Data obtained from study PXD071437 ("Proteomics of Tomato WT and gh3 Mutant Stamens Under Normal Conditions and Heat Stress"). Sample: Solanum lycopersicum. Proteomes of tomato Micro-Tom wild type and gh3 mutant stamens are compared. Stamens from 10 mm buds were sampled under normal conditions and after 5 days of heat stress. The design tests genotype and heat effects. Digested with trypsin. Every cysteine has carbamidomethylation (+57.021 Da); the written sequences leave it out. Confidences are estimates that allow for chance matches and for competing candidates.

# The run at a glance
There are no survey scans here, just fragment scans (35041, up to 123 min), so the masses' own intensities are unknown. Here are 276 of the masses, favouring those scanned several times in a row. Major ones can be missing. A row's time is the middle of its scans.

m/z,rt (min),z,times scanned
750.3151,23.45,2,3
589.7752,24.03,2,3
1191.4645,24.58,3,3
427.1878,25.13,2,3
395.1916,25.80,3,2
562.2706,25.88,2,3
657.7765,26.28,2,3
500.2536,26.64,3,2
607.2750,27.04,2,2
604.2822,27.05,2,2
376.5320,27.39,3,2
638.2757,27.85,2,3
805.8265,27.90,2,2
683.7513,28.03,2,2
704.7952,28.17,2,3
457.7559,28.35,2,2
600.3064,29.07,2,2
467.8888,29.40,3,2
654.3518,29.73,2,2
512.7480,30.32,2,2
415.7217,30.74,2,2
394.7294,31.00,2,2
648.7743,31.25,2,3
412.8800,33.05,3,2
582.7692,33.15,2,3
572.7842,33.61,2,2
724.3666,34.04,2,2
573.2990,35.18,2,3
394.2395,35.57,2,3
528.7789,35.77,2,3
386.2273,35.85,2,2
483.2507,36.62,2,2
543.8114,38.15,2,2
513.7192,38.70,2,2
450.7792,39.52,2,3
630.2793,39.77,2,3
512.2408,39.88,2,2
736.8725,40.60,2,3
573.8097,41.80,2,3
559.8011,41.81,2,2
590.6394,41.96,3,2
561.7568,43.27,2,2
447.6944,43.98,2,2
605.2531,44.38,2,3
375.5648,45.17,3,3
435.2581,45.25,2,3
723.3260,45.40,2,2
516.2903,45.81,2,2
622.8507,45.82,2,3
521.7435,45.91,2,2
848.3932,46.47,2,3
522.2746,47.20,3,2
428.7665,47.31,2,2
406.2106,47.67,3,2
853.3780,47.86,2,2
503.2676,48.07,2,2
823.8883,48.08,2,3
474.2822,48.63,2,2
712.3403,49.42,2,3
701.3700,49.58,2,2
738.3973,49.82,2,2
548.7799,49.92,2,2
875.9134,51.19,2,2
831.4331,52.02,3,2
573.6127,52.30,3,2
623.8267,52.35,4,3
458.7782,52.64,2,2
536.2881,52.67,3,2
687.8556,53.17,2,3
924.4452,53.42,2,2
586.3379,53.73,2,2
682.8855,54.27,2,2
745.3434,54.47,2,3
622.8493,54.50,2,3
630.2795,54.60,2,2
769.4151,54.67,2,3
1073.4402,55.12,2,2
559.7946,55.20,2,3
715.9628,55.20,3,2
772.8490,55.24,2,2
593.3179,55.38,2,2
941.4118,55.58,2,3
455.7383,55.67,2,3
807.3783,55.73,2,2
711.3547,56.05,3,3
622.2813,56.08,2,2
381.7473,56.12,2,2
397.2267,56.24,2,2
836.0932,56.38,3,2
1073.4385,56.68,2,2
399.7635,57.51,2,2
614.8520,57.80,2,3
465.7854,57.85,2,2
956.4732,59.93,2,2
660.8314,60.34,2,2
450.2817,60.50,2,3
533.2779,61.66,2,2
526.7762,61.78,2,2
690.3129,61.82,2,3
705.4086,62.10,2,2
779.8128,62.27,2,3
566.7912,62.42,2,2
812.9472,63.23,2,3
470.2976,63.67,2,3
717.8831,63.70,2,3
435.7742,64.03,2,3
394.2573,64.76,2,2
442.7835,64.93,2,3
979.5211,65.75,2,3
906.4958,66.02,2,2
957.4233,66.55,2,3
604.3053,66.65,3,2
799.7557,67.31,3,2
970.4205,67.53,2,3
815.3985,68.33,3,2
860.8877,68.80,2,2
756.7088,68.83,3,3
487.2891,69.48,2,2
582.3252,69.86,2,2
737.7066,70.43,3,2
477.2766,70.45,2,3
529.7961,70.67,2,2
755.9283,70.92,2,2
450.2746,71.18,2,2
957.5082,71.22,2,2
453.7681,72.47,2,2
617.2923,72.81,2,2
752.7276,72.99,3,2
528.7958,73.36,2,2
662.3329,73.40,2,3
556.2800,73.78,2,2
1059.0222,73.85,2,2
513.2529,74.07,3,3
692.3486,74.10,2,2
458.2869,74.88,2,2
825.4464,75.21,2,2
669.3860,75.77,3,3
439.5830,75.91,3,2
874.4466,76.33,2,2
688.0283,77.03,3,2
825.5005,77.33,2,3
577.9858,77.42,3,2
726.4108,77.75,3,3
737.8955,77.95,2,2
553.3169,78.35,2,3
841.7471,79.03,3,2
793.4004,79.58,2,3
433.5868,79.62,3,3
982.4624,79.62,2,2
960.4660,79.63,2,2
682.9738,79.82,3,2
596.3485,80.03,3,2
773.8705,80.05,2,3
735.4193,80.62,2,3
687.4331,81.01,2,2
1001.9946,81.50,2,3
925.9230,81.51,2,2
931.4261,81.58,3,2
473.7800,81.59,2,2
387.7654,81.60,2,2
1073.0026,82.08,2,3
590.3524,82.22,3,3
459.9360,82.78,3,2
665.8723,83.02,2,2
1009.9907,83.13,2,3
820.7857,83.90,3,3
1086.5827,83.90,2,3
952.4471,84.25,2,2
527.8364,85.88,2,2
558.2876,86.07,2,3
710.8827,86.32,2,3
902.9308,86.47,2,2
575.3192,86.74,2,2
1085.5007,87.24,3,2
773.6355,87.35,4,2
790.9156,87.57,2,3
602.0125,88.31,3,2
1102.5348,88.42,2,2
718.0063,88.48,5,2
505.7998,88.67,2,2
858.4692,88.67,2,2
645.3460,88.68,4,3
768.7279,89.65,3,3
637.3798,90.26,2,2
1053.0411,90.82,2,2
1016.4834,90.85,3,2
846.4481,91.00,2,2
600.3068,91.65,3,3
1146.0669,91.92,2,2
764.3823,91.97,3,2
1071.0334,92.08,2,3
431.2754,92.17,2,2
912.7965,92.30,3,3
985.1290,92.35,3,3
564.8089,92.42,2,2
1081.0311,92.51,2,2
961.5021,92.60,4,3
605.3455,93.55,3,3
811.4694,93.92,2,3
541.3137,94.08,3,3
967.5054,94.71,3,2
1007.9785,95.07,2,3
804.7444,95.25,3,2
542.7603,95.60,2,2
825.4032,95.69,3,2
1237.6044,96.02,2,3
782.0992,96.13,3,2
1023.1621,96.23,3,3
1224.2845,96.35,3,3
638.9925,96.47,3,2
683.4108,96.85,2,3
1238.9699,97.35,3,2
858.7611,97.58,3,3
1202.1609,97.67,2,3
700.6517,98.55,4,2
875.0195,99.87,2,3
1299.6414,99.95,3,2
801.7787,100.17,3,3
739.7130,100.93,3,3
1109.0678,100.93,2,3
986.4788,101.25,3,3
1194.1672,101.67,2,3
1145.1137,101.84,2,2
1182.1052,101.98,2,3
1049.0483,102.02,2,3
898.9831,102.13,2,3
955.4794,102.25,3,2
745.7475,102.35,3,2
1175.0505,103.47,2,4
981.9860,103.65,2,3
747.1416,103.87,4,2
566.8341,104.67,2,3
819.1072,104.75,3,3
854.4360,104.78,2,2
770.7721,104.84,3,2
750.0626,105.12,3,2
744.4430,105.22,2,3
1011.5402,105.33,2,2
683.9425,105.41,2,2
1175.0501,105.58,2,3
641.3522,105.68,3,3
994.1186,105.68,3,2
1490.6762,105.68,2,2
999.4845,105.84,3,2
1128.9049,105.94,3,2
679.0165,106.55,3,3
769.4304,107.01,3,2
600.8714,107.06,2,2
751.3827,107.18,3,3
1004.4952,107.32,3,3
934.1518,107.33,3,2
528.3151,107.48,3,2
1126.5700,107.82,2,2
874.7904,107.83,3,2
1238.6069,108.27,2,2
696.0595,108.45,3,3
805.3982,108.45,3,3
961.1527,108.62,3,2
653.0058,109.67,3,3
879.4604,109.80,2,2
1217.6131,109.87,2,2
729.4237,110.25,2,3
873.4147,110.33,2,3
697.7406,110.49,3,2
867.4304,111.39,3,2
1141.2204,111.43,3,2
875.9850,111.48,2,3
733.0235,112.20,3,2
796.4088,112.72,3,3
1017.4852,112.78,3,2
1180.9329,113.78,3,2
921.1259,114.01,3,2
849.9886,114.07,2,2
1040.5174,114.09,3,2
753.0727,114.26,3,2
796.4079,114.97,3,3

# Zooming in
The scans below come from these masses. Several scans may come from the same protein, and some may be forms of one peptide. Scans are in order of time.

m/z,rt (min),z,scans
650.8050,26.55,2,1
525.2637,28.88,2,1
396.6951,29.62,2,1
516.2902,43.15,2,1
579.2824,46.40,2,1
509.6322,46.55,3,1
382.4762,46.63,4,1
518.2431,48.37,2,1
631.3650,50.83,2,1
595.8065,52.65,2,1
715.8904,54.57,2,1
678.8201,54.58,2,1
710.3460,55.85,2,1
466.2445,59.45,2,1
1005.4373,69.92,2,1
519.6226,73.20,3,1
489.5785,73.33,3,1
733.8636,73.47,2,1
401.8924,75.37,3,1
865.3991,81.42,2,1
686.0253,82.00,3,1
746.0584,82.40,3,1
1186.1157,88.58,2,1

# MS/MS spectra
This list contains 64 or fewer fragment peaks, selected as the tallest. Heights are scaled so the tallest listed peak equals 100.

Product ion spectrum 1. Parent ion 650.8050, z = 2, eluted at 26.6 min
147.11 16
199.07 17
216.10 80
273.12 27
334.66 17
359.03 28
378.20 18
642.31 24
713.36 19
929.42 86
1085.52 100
Candidates, best first:
  SQGVDTATYGSSK | 0.99
Protein: a variant or close relative of GDP-mannose 3',5'-epimerase (GME2, C6K2L0)
Annotated peaks: y1 (147.11); y4 (378.20); y6 (642.31); y9 (929.42); y11 (1085.52); b2 (216.10); b3 (273.12); b2-NH3 (199.07)

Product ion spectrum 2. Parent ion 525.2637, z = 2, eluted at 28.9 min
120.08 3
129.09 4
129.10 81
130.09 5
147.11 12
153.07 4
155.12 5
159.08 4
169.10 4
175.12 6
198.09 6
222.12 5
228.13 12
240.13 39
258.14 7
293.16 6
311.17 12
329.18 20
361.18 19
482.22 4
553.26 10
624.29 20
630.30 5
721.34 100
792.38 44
Candidates, best first:
  EKAPAAFCR | 0.99
Protein: GDP-mannose 3',5'-epimerase (GME2, C6K2L0)
Annotated peaks: y1 (175.12); y3 (482.22); y5 (624.29); y6 (721.34); y6²⁺ (361.18); y7 (792.38); b2 (258.14); b3 (329.18); b2-H2O (240.13); b3-H2O (311.17); int. AP (169.10); Imm-F (120.08)

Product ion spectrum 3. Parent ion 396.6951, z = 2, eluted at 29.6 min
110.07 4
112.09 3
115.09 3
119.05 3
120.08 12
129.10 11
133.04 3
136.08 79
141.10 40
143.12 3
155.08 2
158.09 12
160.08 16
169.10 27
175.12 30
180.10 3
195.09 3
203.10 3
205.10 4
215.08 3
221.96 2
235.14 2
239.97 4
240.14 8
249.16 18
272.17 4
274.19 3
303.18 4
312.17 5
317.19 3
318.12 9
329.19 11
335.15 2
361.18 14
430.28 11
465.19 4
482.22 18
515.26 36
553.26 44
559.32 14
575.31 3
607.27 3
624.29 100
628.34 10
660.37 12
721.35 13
Against scan 2, the neutral mass is about 257.14 Da lighter. Shared peaks include that scan's y1, y3, y5, y6 and y6²⁺.
Candidates, best first:
  APAAFCR | 0.99
Protein: GDP-mannose 3',5'-epimerase (GME2, C6K2L0)
Annotated peaks: y1 (175.12); y2 (335.15); y3 (482.22); y4 (553.26); y5 (624.29); y6 (721.35); y6²⁺ (361.18); b2 (169.10); b3 (240.14); y1-NH3 (158.09); y2-NH3 (318.12); y3-NH3 (465.19); y5-NH3 (607.27); a2 (141.10); Imm-R-NH3 (112.09); Imm-F (120.08); Imm-C(cam) (133.04)

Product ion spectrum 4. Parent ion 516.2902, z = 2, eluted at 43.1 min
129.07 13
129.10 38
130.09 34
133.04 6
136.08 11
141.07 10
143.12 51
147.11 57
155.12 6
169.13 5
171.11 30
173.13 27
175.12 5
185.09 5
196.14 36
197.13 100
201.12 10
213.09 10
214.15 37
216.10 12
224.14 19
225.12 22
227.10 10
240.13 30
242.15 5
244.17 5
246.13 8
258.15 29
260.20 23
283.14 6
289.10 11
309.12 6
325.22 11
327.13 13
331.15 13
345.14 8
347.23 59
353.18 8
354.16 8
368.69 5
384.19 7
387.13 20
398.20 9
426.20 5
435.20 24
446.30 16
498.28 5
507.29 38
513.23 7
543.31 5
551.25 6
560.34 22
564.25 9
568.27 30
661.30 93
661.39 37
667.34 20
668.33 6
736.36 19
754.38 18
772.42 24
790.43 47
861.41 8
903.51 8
Candidates, best first:
  QLETNVSLK | 0.99
Protein: GDP-mannose 3',5'-epimerase (GME2, C6K2L0)
Annotated peaks: y1 (147.11); y2 (260.20); y3 (347.23); y4 (446.30); y5 (560.34); y6 (661.39); y7 (790.43); y8 (903.51); b2 (242.15); y1-H2O (129.10); y1-NH3 (130.09); y5-NH3 (543.31); y7-H2O (772.42); b2-H2O (224.14); b2-NH3 (225.12); b3-H2O (353.18); b3-NH3 (354.16); b5-H2O (568.27); b6-H2O (667.34); b7-H2O (754.38); a2 (214.15); parent-H2O²⁺ (507.29); int. SL-CO (173.13); int. SL (201.12); int. TN (216.10); int. ETN-H2O (327.13); int. ETN (345.14)
Probable second peptide in the scan: GLSIPECQK (2+), giving b2 (171.11); b3 (258.15); y3 (435.20); y4 (564.25); y5 (661.30)

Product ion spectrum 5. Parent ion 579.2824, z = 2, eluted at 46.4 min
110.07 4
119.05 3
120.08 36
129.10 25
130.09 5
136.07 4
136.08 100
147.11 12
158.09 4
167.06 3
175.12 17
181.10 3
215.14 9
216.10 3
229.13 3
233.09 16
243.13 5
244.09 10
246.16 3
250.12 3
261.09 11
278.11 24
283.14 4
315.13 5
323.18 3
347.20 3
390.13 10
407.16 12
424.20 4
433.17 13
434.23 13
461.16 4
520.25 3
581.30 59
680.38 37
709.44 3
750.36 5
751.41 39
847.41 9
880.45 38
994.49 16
Candidates, best first:
  YNEAVFSTAR | 0.99
Protein: TPM domain-containing protein (LOC101258104, A0A3Q7EN13)
Annotated peaks: y1 (175.12); y2 (246.16); y3 (347.20); y4 (434.23); y5 (581.30); y6 (680.38); y7 (751.41); y8 (880.45); y9 (994.49); b2 (278.11); b3 (407.16); y1-NH3 (158.09); y2-NH3 (229.13); b2-NH3 (261.09); b3-NH3 (390.13); b4-NH3 (461.16); a2 (250.12); int. NE-CO (216.10); int. NE (244.09); int. NEA (315.13); Imm-F (120.08); Imm-Y (136.08)

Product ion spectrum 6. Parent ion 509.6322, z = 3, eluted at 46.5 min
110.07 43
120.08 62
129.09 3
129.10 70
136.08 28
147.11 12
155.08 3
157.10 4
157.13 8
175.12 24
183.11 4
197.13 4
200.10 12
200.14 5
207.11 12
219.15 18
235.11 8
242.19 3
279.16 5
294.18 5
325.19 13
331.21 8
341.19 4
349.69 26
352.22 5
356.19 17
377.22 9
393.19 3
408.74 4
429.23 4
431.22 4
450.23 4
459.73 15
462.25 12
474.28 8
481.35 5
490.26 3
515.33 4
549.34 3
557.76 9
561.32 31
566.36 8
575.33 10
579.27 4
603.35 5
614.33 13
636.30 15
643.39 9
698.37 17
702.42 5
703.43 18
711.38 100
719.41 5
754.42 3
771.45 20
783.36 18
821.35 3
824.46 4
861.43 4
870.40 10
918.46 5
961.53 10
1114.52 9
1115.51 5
Candidates, best first:
  KLPVQHIPGPEGVR | 0.99
Protein: a variant or close relative of GDP-mannose 3',5'-epimerase (GME2, C6K2L0)
Annotated peaks: y1 (175.12); y3 (331.21); y5²⁺ (279.16); y6 (614.33); y7 (711.38); y7²⁺ (356.19); y8 (824.46); y9 (961.53); b2 (242.19); b5 (566.36); b6 (703.43); b6²⁺ (352.22); b5-NH3 (549.34); int. PVQ (325.19); int. PVQH (462.25); int. PVQHI (575.33); Imm-H (110.07)

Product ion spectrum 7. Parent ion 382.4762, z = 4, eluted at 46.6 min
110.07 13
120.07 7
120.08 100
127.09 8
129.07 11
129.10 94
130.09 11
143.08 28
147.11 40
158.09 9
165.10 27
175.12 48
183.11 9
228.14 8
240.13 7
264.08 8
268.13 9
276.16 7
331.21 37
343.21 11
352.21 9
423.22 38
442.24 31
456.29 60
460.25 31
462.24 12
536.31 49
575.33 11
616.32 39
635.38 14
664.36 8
The same neutral mass as scan 6, at another charge and at about the same time. Recurring here: scan 6's b6²⁺, y1 and y3.
Candidates, best first:
  KLPVQHIPGPEGVR | 0.90
Protein: a variant or close relative of GDP-mannose 3',5'-epimerase (GME2, C6K2L0)
Annotated peaks: y1 (175.12); y3 (331.21); y4 (460.25); b6²⁺ (352.21); y1-NH3 (158.09); y4-H2O (442.24); b6-H2O²⁺ (343.21); int. PVQH (462.24); int. PVQHI (575.33); Imm-H (110.07)

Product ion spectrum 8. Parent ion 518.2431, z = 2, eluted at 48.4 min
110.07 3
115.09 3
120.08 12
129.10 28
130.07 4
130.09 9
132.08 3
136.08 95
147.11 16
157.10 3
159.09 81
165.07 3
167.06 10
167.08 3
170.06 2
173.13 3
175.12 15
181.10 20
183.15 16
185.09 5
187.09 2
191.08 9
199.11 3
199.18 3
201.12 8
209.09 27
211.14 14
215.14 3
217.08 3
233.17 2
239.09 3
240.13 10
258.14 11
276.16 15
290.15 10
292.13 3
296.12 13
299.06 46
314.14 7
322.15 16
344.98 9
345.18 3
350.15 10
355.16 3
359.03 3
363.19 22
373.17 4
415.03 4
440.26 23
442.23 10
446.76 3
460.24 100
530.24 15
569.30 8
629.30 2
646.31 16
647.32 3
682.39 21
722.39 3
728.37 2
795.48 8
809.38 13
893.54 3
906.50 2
Candidates, best first:
  EPYWPSEK | 0.99
Protein: GDP-mannose 3',5'-epimerase (GME2, C6K2L0)
Annotated peaks: y1 (147.11); y2 (276.16); y3 (363.19); y4 (460.24); y6 (809.38); y1-H2O (129.10); y1-NH3 (130.09); y2-H2O (258.14); y3-H2O (345.18); y4-H2O (442.23); b2-H2O (209.09); a2 (199.11); int. PS-CO (157.10); int. PS-H2O (167.08); int. PS (185.09); int. SE (217.08); int. PSE-H2O (296.12); int. PSE (314.14); int. YW-CO (322.15); int. YW (350.15); Imm-Y (136.08); Imm-W (159.09)

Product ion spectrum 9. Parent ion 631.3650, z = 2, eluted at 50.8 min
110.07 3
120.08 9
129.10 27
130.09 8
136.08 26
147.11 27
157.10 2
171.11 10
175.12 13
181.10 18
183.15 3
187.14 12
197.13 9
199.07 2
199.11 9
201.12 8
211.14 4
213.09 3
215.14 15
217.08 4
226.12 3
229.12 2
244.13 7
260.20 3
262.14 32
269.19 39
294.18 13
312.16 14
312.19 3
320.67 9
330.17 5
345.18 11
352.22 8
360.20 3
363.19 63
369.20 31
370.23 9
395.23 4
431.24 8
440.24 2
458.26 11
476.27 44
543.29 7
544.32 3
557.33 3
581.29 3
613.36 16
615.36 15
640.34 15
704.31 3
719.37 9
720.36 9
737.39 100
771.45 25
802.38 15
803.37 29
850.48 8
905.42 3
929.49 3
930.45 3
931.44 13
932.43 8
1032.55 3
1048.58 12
Candidates, best first: not identified

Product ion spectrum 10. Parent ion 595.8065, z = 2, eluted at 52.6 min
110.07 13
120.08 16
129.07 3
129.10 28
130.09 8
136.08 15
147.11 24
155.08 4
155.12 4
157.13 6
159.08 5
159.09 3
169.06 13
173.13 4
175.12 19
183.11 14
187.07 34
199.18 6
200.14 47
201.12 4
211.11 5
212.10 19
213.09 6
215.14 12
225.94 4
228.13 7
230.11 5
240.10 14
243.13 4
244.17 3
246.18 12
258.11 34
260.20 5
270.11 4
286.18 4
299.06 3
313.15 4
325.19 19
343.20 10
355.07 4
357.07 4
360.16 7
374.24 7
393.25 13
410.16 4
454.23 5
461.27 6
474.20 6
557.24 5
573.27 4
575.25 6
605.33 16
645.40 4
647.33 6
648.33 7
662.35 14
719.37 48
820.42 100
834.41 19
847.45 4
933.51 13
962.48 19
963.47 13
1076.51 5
Candidates, best first:
  EGAITGGPDFVK | 0.99
Protein: TPM domain-containing protein (LOC101258104, A0A3Q7EN13)
Annotated peaks: y1 (147.11); y2 (246.18); y3 (393.25); y5 (605.33); y6 (662.35); y7 (719.37); y8 (820.42); y9 (933.51); b2 (187.07); b3 (258.11); y1-H2O (129.10); y1-NH3 (130.09); b2-H2O (169.06); b3-H2O (240.10); b5-H2O (454.23); a2 (159.08); a3 (230.11); int. GA (129.07); int. GP (155.08); int. GGP (212.10); int. PD (213.09); int. IT (215.14); int. GPD (270.11); int. AIT (286.18); int. TGGP (313.15); int. GAIT (343.20); int. PDF (360.16); Imm-F (120.08)

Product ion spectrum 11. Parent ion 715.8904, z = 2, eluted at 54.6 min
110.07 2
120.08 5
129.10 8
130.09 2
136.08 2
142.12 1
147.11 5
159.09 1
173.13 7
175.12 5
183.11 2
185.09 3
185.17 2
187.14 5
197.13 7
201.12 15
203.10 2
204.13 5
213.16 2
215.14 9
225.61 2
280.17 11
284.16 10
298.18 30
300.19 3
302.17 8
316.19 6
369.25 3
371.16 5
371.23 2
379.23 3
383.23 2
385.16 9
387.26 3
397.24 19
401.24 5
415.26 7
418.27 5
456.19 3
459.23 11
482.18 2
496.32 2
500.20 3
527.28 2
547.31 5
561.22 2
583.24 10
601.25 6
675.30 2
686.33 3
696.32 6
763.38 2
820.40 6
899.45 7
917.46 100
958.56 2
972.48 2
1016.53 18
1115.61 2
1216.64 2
Candidates, best first:
  ITTVVPGTDETIGK | 0.99
Protein: ACT domain-containing protein (A0A3Q7IQE6)
Annotated peaks: y1 (147.11); y2 (204.13); y4 (418.27); y5 (547.31); y7 (763.38); y8 (820.40); y9 (917.46); y9²⁺ (459.23); y10 (1016.53); y12 (1216.64); b2 (215.14); b3 (316.19); b4 (415.26); y1-H2O (129.10); y1-NH3 (130.09); y3-NH3 (300.19); y4-NH3 (401.24); y9-H2O (899.45); b2-H2O (197.13); b3-H2O (298.18); b4-H2O (397.24); b5-H2O (496.32); a2 (187.14); a4 (387.26); int. TV-CO (173.13); int. TV-H2O (183.11); int. TT-H2O (185.09); int. TV (201.12); int. TT (203.10); int. TTV-H2O (284.16); int. TTV (302.17); int. PGTD (371.16); int. PGTDE (500.20); int. PGTDET (601.25)

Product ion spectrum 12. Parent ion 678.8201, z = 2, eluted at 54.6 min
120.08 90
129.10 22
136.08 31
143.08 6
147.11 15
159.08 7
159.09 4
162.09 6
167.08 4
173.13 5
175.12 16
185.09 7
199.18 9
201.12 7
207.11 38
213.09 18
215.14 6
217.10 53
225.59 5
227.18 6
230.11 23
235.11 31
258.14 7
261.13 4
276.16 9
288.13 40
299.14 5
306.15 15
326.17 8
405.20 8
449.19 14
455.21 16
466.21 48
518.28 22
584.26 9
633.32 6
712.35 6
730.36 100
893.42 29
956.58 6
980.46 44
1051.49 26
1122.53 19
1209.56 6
Candidates, best first:
  FSAASYPDLEEK | 0.99
Protein: ACT domain-containing protein (A0A3Q7IQE6)
Annotated peaks: y1 (147.11); y2 (276.16); y3 (405.20); y4 (518.28); y6 (730.36); y7 (893.42); y8 (980.46); y9 (1051.49); y10 (1122.53); y11 (1209.56); b2 (235.11); b3 (306.15); y1-H2O (129.10); y2-H2O (258.14); y6-H2O (712.35); b2-H2O (217.10); b3-H2O (288.13); a2 (207.11); int. AA (143.08); int. SA (159.08); int. PD-CO (185.09); int. PD (213.09); int. SAA (230.11); int. YP (261.13); int. PDL (326.17); int. PDLE (455.21); int. PDLEE (584.26); Imm-F (120.08); Imm-Y (136.08)

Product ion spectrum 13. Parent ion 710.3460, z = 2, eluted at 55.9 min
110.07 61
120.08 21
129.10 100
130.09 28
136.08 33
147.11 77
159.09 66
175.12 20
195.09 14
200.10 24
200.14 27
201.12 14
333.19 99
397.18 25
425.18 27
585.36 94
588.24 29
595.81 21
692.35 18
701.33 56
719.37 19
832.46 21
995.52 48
Candidates, best first:
  TEGHYIIASDWK | 0.90
Protein: GDP-mannose 3',5'-epimerase (GME2, C6K2L0)
Annotated peaks: y1 (147.11); y2 (333.19); y6 (719.37); y7 (832.46); y8 (995.52); b4 (425.18); b5 (588.24); b6 (701.33); y1-H2O (129.10); y1-NH3 (130.09); a4 (397.18); int. GH (195.09); Imm-H (110.07); Imm-Y (136.08); Imm-W (159.09)

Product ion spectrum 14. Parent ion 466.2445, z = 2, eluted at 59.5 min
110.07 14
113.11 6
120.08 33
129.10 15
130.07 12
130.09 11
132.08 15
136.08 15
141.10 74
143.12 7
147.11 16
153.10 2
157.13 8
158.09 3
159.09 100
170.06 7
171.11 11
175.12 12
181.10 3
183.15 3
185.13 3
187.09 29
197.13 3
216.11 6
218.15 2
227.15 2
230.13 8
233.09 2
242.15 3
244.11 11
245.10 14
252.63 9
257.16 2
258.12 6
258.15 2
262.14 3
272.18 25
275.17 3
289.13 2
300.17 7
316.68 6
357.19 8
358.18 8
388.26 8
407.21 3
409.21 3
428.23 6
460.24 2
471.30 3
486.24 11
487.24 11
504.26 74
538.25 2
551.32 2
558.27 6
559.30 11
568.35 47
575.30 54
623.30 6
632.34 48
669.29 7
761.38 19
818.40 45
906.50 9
Candidates, best first:
  LGWAPTMR | 0.99
Protein: a variant or close relative of GDP-mannose 3',5'-epimerase (GME2, C6K2L0)
Annotated peaks: y1 (175.12); y3 (407.21); y4 (504.26); y4²⁺ (252.63); y5 (575.30); y6 (761.38); y7 (818.40); b2 (171.11); b3 (357.19); b4 (428.23); y1-NH3 (158.09); y2-NH3 (289.13); y4-NH3 (487.24); y5-NH3 (558.27); b2-H2O (153.10); a2 (143.12); int. GW-CO (216.11); int. WA-CO (230.13); int. TM (233.09); int. GW (244.11); int. WA (258.12); Imm-W (159.09)

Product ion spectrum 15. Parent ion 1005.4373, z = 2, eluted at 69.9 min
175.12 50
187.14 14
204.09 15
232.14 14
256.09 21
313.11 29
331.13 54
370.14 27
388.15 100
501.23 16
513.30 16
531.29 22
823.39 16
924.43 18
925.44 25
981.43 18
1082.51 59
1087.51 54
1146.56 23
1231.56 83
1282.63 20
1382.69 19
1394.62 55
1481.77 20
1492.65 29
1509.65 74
Candidates, best first:
  (ac)-GSSGGIDYGSYTYENLER | 0.99
Protein: a variant or close relative of GDP-mannose 3',5'-epimerase (GME2, C6K2L0)
Annotated peaks: y1 (175.12); y4 (531.29); y6 (823.39); y7 (924.43); y8 (1087.51); y10 (1231.56); y11 (1394.62); y12 (1509.65); b4 (331.13); b5 (388.15); b6 (501.23); b3-H2O (256.09); b4-H2O (313.11); b5-H2O (370.14)

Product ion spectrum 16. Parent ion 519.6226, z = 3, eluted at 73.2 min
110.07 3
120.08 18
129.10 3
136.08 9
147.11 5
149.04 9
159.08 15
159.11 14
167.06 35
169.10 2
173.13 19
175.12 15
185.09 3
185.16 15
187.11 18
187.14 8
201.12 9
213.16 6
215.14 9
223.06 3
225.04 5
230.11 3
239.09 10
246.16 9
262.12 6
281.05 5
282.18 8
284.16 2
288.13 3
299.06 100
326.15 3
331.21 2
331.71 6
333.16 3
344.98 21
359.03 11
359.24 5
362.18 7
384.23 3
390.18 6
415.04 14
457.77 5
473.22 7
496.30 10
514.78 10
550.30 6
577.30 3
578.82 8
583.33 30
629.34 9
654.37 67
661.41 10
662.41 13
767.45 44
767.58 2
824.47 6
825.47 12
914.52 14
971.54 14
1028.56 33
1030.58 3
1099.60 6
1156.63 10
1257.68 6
Candidates, best first:
  VSITGAGGFIASHIAR | 0.99
Protein: GDP-mannose 3',5'-epimerase (GME2, C6K2L0)
Annotated peaks: y1 (175.12); y2 (246.16); y3 (359.24); y4 (496.30); y5 (583.33); y6 (654.37); y7 (767.45); y7²⁺ (384.23); y8 (914.52); y8²⁺ (457.77); y9 (971.54); y10 (1028.56); y10²⁺ (514.78); y11 (1099.60); y11²⁺ (550.30); y12 (1156.63); y13 (1257.68); y13²⁺ (629.34); b2 (187.11); b2-H2O (169.10); b3-H2O (282.18); a2 (159.11); int. TG (159.08); int. SI-CO (173.13); int. IT-CO (187.14); int. SI (201.12); int. IT (215.14); int. TGA (230.11); int. GGF (262.12); int. AGGF (333.16); Imm-H (110.07); Imm-F (120.08)

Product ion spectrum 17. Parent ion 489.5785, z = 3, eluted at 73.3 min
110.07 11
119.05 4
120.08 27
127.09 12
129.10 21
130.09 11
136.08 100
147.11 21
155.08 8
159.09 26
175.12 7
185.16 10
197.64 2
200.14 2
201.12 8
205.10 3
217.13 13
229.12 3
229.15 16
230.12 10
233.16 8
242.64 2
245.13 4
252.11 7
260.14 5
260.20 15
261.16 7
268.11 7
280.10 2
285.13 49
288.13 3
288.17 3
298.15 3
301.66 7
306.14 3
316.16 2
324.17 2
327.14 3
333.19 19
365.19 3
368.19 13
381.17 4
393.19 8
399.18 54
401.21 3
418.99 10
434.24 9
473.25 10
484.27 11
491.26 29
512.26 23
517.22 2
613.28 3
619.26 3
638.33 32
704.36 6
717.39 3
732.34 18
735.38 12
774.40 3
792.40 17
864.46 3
Candidates, best first:
  FHNIYGPFGTWK | 0.99
Protein: GDP-mannose 3',5'-epimerase (GME2, C6K2L0)
Annotated peaks: y1 (147.11); y2 (333.19); y3 (434.24); y4 (491.26); y5 (638.33); y6 (735.38); y6²⁺ (368.19); y7 (792.40); b2 (285.13); b3 (399.18); b4 (512.26); b6 (732.34); y1-H2O (129.10); y1-NH3 (130.09); y2-NH3 (316.16); y4-H2O (473.25); y7-H2O (774.40); b3-H2O (381.17); a4 (484.27); int. GP-CO (127.09); int. GP (155.08); int. FG (205.10); int. PF-CO (217.13); int. PF (245.13); int. HN (252.11); int. TW-CO (260.14); int. TW (288.13); int. FGT (306.14); int. HNI (365.19); Imm-H (110.07); Imm-F (120.08); Imm-Y (136.08); Imm-W (159.09)

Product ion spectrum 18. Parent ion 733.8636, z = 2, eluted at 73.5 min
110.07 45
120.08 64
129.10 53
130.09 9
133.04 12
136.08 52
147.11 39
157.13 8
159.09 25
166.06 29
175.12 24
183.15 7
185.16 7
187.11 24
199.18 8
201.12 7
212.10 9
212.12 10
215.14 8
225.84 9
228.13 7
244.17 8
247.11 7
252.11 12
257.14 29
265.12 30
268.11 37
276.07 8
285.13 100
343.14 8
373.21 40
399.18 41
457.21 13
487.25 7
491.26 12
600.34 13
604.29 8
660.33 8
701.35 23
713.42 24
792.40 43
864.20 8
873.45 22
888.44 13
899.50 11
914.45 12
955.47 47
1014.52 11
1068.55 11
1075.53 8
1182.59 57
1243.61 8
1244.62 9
The same neutral mass as scan 17, at another charge and at about the same time. Shared peaks include that scan's b2, b3, y1, y4 and y7.
Candidates, best first:
  FHNIYGPFGTWK | 0.99
Protein: GDP-mannose 3',5'-epimerase (GME2, C6K2L0)
Annotated peaks: y1 (147.11); y4 (491.26); y7 (792.40); y8 (955.47); y9 (1068.55); y10 (1182.59); y11²⁺ (660.33); b2 (285.13); b3 (399.18); y1-H2O (129.10); y1-NH3 (130.09); a2 (257.14); int. NI (228.13); int. HN (252.11); Imm-H (110.07); Imm-F (120.08); Imm-Y (136.08); Imm-W (159.09)

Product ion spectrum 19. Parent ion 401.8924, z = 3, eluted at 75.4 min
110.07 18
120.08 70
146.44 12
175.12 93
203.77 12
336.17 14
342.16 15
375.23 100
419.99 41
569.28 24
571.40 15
Candidates, best first:
  GFHINFITVR | 0.90
Protein: TPM domain-containing protein (LOC101258104, A0A3Q7EN13)
Annotated peaks: y1 (175.12); y3 (375.23); b3 (342.16); b5 (569.28); Imm-H (110.07); Imm-F (120.08)

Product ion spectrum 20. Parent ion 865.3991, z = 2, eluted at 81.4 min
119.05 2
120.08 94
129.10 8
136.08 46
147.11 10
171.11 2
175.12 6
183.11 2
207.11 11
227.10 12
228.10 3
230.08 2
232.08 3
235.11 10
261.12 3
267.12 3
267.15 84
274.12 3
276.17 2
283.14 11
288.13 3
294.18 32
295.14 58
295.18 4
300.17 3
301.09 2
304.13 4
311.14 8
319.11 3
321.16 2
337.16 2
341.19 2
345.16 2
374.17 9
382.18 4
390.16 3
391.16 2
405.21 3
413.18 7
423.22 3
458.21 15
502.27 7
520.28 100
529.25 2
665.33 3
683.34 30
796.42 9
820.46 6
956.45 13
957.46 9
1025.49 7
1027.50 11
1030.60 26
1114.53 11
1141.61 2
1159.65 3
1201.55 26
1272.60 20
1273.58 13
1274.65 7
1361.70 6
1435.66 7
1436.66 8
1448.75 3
Candidates, best first:
  FFYASSACIYPEFK | 0.99
Protein: GDP-mannose 3',5'-epimerase (GME2, C6K2L0)
Annotated peaks: y1 (147.11); y2 (294.18); y3 (423.22); y4 (520.28); y5 (683.34); y6 (796.42); y7 (956.45); y8 (1027.50); y9 (1114.53); y10 (1201.55); y11 (1272.60); y12 (1435.66); b2 (295.14); b3 (458.21); b4 (529.25); y1-H2O (129.10); y2-H2O (276.17); y3-H2O (405.21); y4-H2O (502.27); y5-H2O (665.33); a2 (267.15); int. YA-CO (207.11); int. PE (227.10); int. AC (232.08); int. YA (235.11); int. YP (261.12); int. CI (274.12); int. FY-CO (283.14); int. SAC-H2O (301.09); int. FY (311.14); int. SAC (319.11); int. ACI (345.16); int. PEF (374.17); int. FYA (382.18); int. YPE (390.16); Imm-F (120.08); Imm-Y (136.08); y12 isotope (1436.66)

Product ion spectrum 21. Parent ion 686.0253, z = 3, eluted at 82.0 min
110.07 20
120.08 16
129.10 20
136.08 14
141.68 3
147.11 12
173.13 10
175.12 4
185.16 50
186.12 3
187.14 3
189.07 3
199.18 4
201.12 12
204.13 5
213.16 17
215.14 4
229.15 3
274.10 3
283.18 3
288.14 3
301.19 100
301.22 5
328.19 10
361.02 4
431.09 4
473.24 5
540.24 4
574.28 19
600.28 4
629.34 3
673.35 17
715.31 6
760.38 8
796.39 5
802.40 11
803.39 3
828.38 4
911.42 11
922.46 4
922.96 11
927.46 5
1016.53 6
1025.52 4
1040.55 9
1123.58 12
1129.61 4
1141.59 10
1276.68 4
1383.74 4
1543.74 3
Candidates, best first:
  IVDISDHFLTIEVTGDPGK | 0.99
Protein: ACT domain-containing protein (A0A3Q7IQE6)
Annotated peaks: y1 (147.11); y2 (204.13); y3 (301.19); y5 (473.24); y6 (574.28); y7 (673.35); y8 (802.40); y10 (1016.53); y11 (1129.61); y12 (1276.68); y17²⁺ (922.46); b2 (213.16); b3 (328.19); b8 (927.46); b9 (1040.55); b10 (1141.59); b12 (1383.74); y1-H2O (129.10); y2-H2O (186.12); y3-H2O (283.18); b10-H2O (1123.58); a2 (185.16); int. IS-CO (173.13); int. LT-CO (187.14); int. IS (201.12); int. LT (215.14); int. TGD (274.10); Imm-H (110.07); Imm-F (120.08)

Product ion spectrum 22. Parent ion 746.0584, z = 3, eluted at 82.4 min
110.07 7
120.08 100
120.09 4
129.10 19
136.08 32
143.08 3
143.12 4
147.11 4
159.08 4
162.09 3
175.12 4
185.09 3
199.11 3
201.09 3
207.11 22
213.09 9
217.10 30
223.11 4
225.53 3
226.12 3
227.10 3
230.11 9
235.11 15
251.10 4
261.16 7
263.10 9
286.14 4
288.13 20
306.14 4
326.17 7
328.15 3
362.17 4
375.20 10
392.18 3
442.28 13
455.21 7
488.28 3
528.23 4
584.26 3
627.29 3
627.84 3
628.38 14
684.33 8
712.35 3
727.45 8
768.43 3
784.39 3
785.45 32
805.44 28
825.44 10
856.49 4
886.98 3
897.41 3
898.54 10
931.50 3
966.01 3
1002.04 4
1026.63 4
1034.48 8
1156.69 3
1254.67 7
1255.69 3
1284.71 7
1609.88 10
Against scan 12, the neutral mass is about 879.53 Da heavier. Recurring here: that scan's b2, b3 and y1. Shifted by that mass: that scan's y3 to 1284.71 (y11 here), y6 to 1609.88 (y14 here).
Candidates, best first:
  FSAASYPDLEEKLPSILNNK | 0.99
Protein: ACT domain-containing protein (A0A3Q7IQE6)
Annotated peaks: y1 (147.11); y2 (261.16); y3 (375.20); y4 (488.28); y7 (785.45); y8 (898.54); y9 (1026.63); y11 (1284.71); y14 (1609.88); y14²⁺ (805.44); y15²⁺ (886.98); y17²⁺ (966.01); b2 (235.11); b3 (306.14); b17²⁺ (931.50); y1-H2O (129.10); y7-NH3 (768.43); b2-H2O (217.10); b3-H2O (288.13); a2 (207.11); int. AA (143.08); int. SA (159.08); int. PS (185.09); int. PD (213.09); int. SY-CO (223.11); int. SAA (230.11); int. SY (251.10); int. PDL (326.17); int. PDLE (455.21); int. PDLEE (584.26); int. PDLEEK (712.35); Imm-F (120.08); Imm-Y (136.08)

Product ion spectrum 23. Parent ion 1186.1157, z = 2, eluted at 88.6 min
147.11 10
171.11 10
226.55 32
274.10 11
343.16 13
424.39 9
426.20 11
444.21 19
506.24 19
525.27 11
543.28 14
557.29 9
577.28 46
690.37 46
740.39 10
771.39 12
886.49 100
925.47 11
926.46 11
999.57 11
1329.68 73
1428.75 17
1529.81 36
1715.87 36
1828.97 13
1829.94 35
Candidates, best first:
  AVGDTVLDATVSENLPVLATEEK | 0.99
Protein: TPM domain-containing protein (LOC101258104, A0A3Q7EN13)
Annotated peaks: y1 (147.11); y4 (506.24); y5 (577.28); y6 (690.37); y8 (886.49); y9 (999.57); y12 (1329.68); y13 (1428.75); y14 (1529.81); y16 (1715.87); y17 (1828.97); b2 (171.11); b4 (343.16); b5 (444.21); b6 (543.28); b8 (771.39); b5-H2O (426.20); b6-H2O (525.27); b10-H2O (925.47); int. GDT (274.10)

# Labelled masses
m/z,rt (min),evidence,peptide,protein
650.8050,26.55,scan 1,SQGVDTATYGSSK,a variant or close relative of GME2
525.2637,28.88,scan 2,EKAPAAFCR,GME2
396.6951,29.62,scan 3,APAAFCR,GME2
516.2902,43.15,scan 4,QLETNVSLK,GME2
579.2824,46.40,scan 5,YNEAVFSTAR,TPM domain-containing protein (A0A3Q7EN13)
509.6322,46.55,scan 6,KLPVQHIPGPEGVR,a variant or close relative of GME2
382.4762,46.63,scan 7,KLPVQHIPGPEGVR,a variant or close relative of GME2
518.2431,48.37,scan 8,EPYWPSEK,GME2
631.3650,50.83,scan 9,unknown,-
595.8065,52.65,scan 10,EGAITGGPDFVK,TPM domain-containing protein (A0A3Q7EN13)
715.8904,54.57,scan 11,ITTVVPGTDETIGK,ACT domain-containing protein (A0A3Q7IQE6)
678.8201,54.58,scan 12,FSAASYPDLEEK,ACT domain-containing protein (A0A3Q7IQE6)
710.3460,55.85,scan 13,TEGHYIIASDWK,GME2
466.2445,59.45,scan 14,LGWAPTMR,a variant or close relative of GME2
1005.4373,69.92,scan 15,(ac)-GSSGGIDYGSYTYENLER,a variant or close relative of GME2
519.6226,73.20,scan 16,VSITGAGGFIASHIAR,GME2
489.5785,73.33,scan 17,FHNIYGPFGTWK,GME2
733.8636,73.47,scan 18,FHNIYGPFGTWK,GME2
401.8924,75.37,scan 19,GFHINFITVR,TPM domain-containing protein (A0A3Q7EN13)
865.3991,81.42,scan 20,FFYASSACIYPEFK,GME2
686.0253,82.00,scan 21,IVDISDHFLTIEVTGDPGK,ACT domain-containing protein (A0A3Q7IQE6)
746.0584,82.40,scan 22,FSAASYPDLEEKLPSILNNK,ACT domain-containing protein (A0A3Q7IQE6)
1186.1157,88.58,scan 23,AVGDTVLDATVSENLPVLATEEK,TPM domain-containing protein (A0A3Q7EN13)

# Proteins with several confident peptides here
- Scans 1, 2, 3, 4, 6, 7, 8, 13, 14, 15, 16, 17, 18 and 20: 12 peptides of GDP-mannose 3',5'-epimerase (GME2, C6K2L0) or of its close relatives.
- Scans 5, 10, 19 and 23: 4 peptides of TPM domain-containing protein (LOC101258104, A0A3Q7EN13). These scans cover residues 131-140 and 180-224 of its 289 residues.
- Scans 11, 12, 21 and 22: 4 peptides of ACT domain-containing protein (A0A3Q7IQE6). These scans cover residues 179-197, 235-254 and 346-359 of its 489 residues.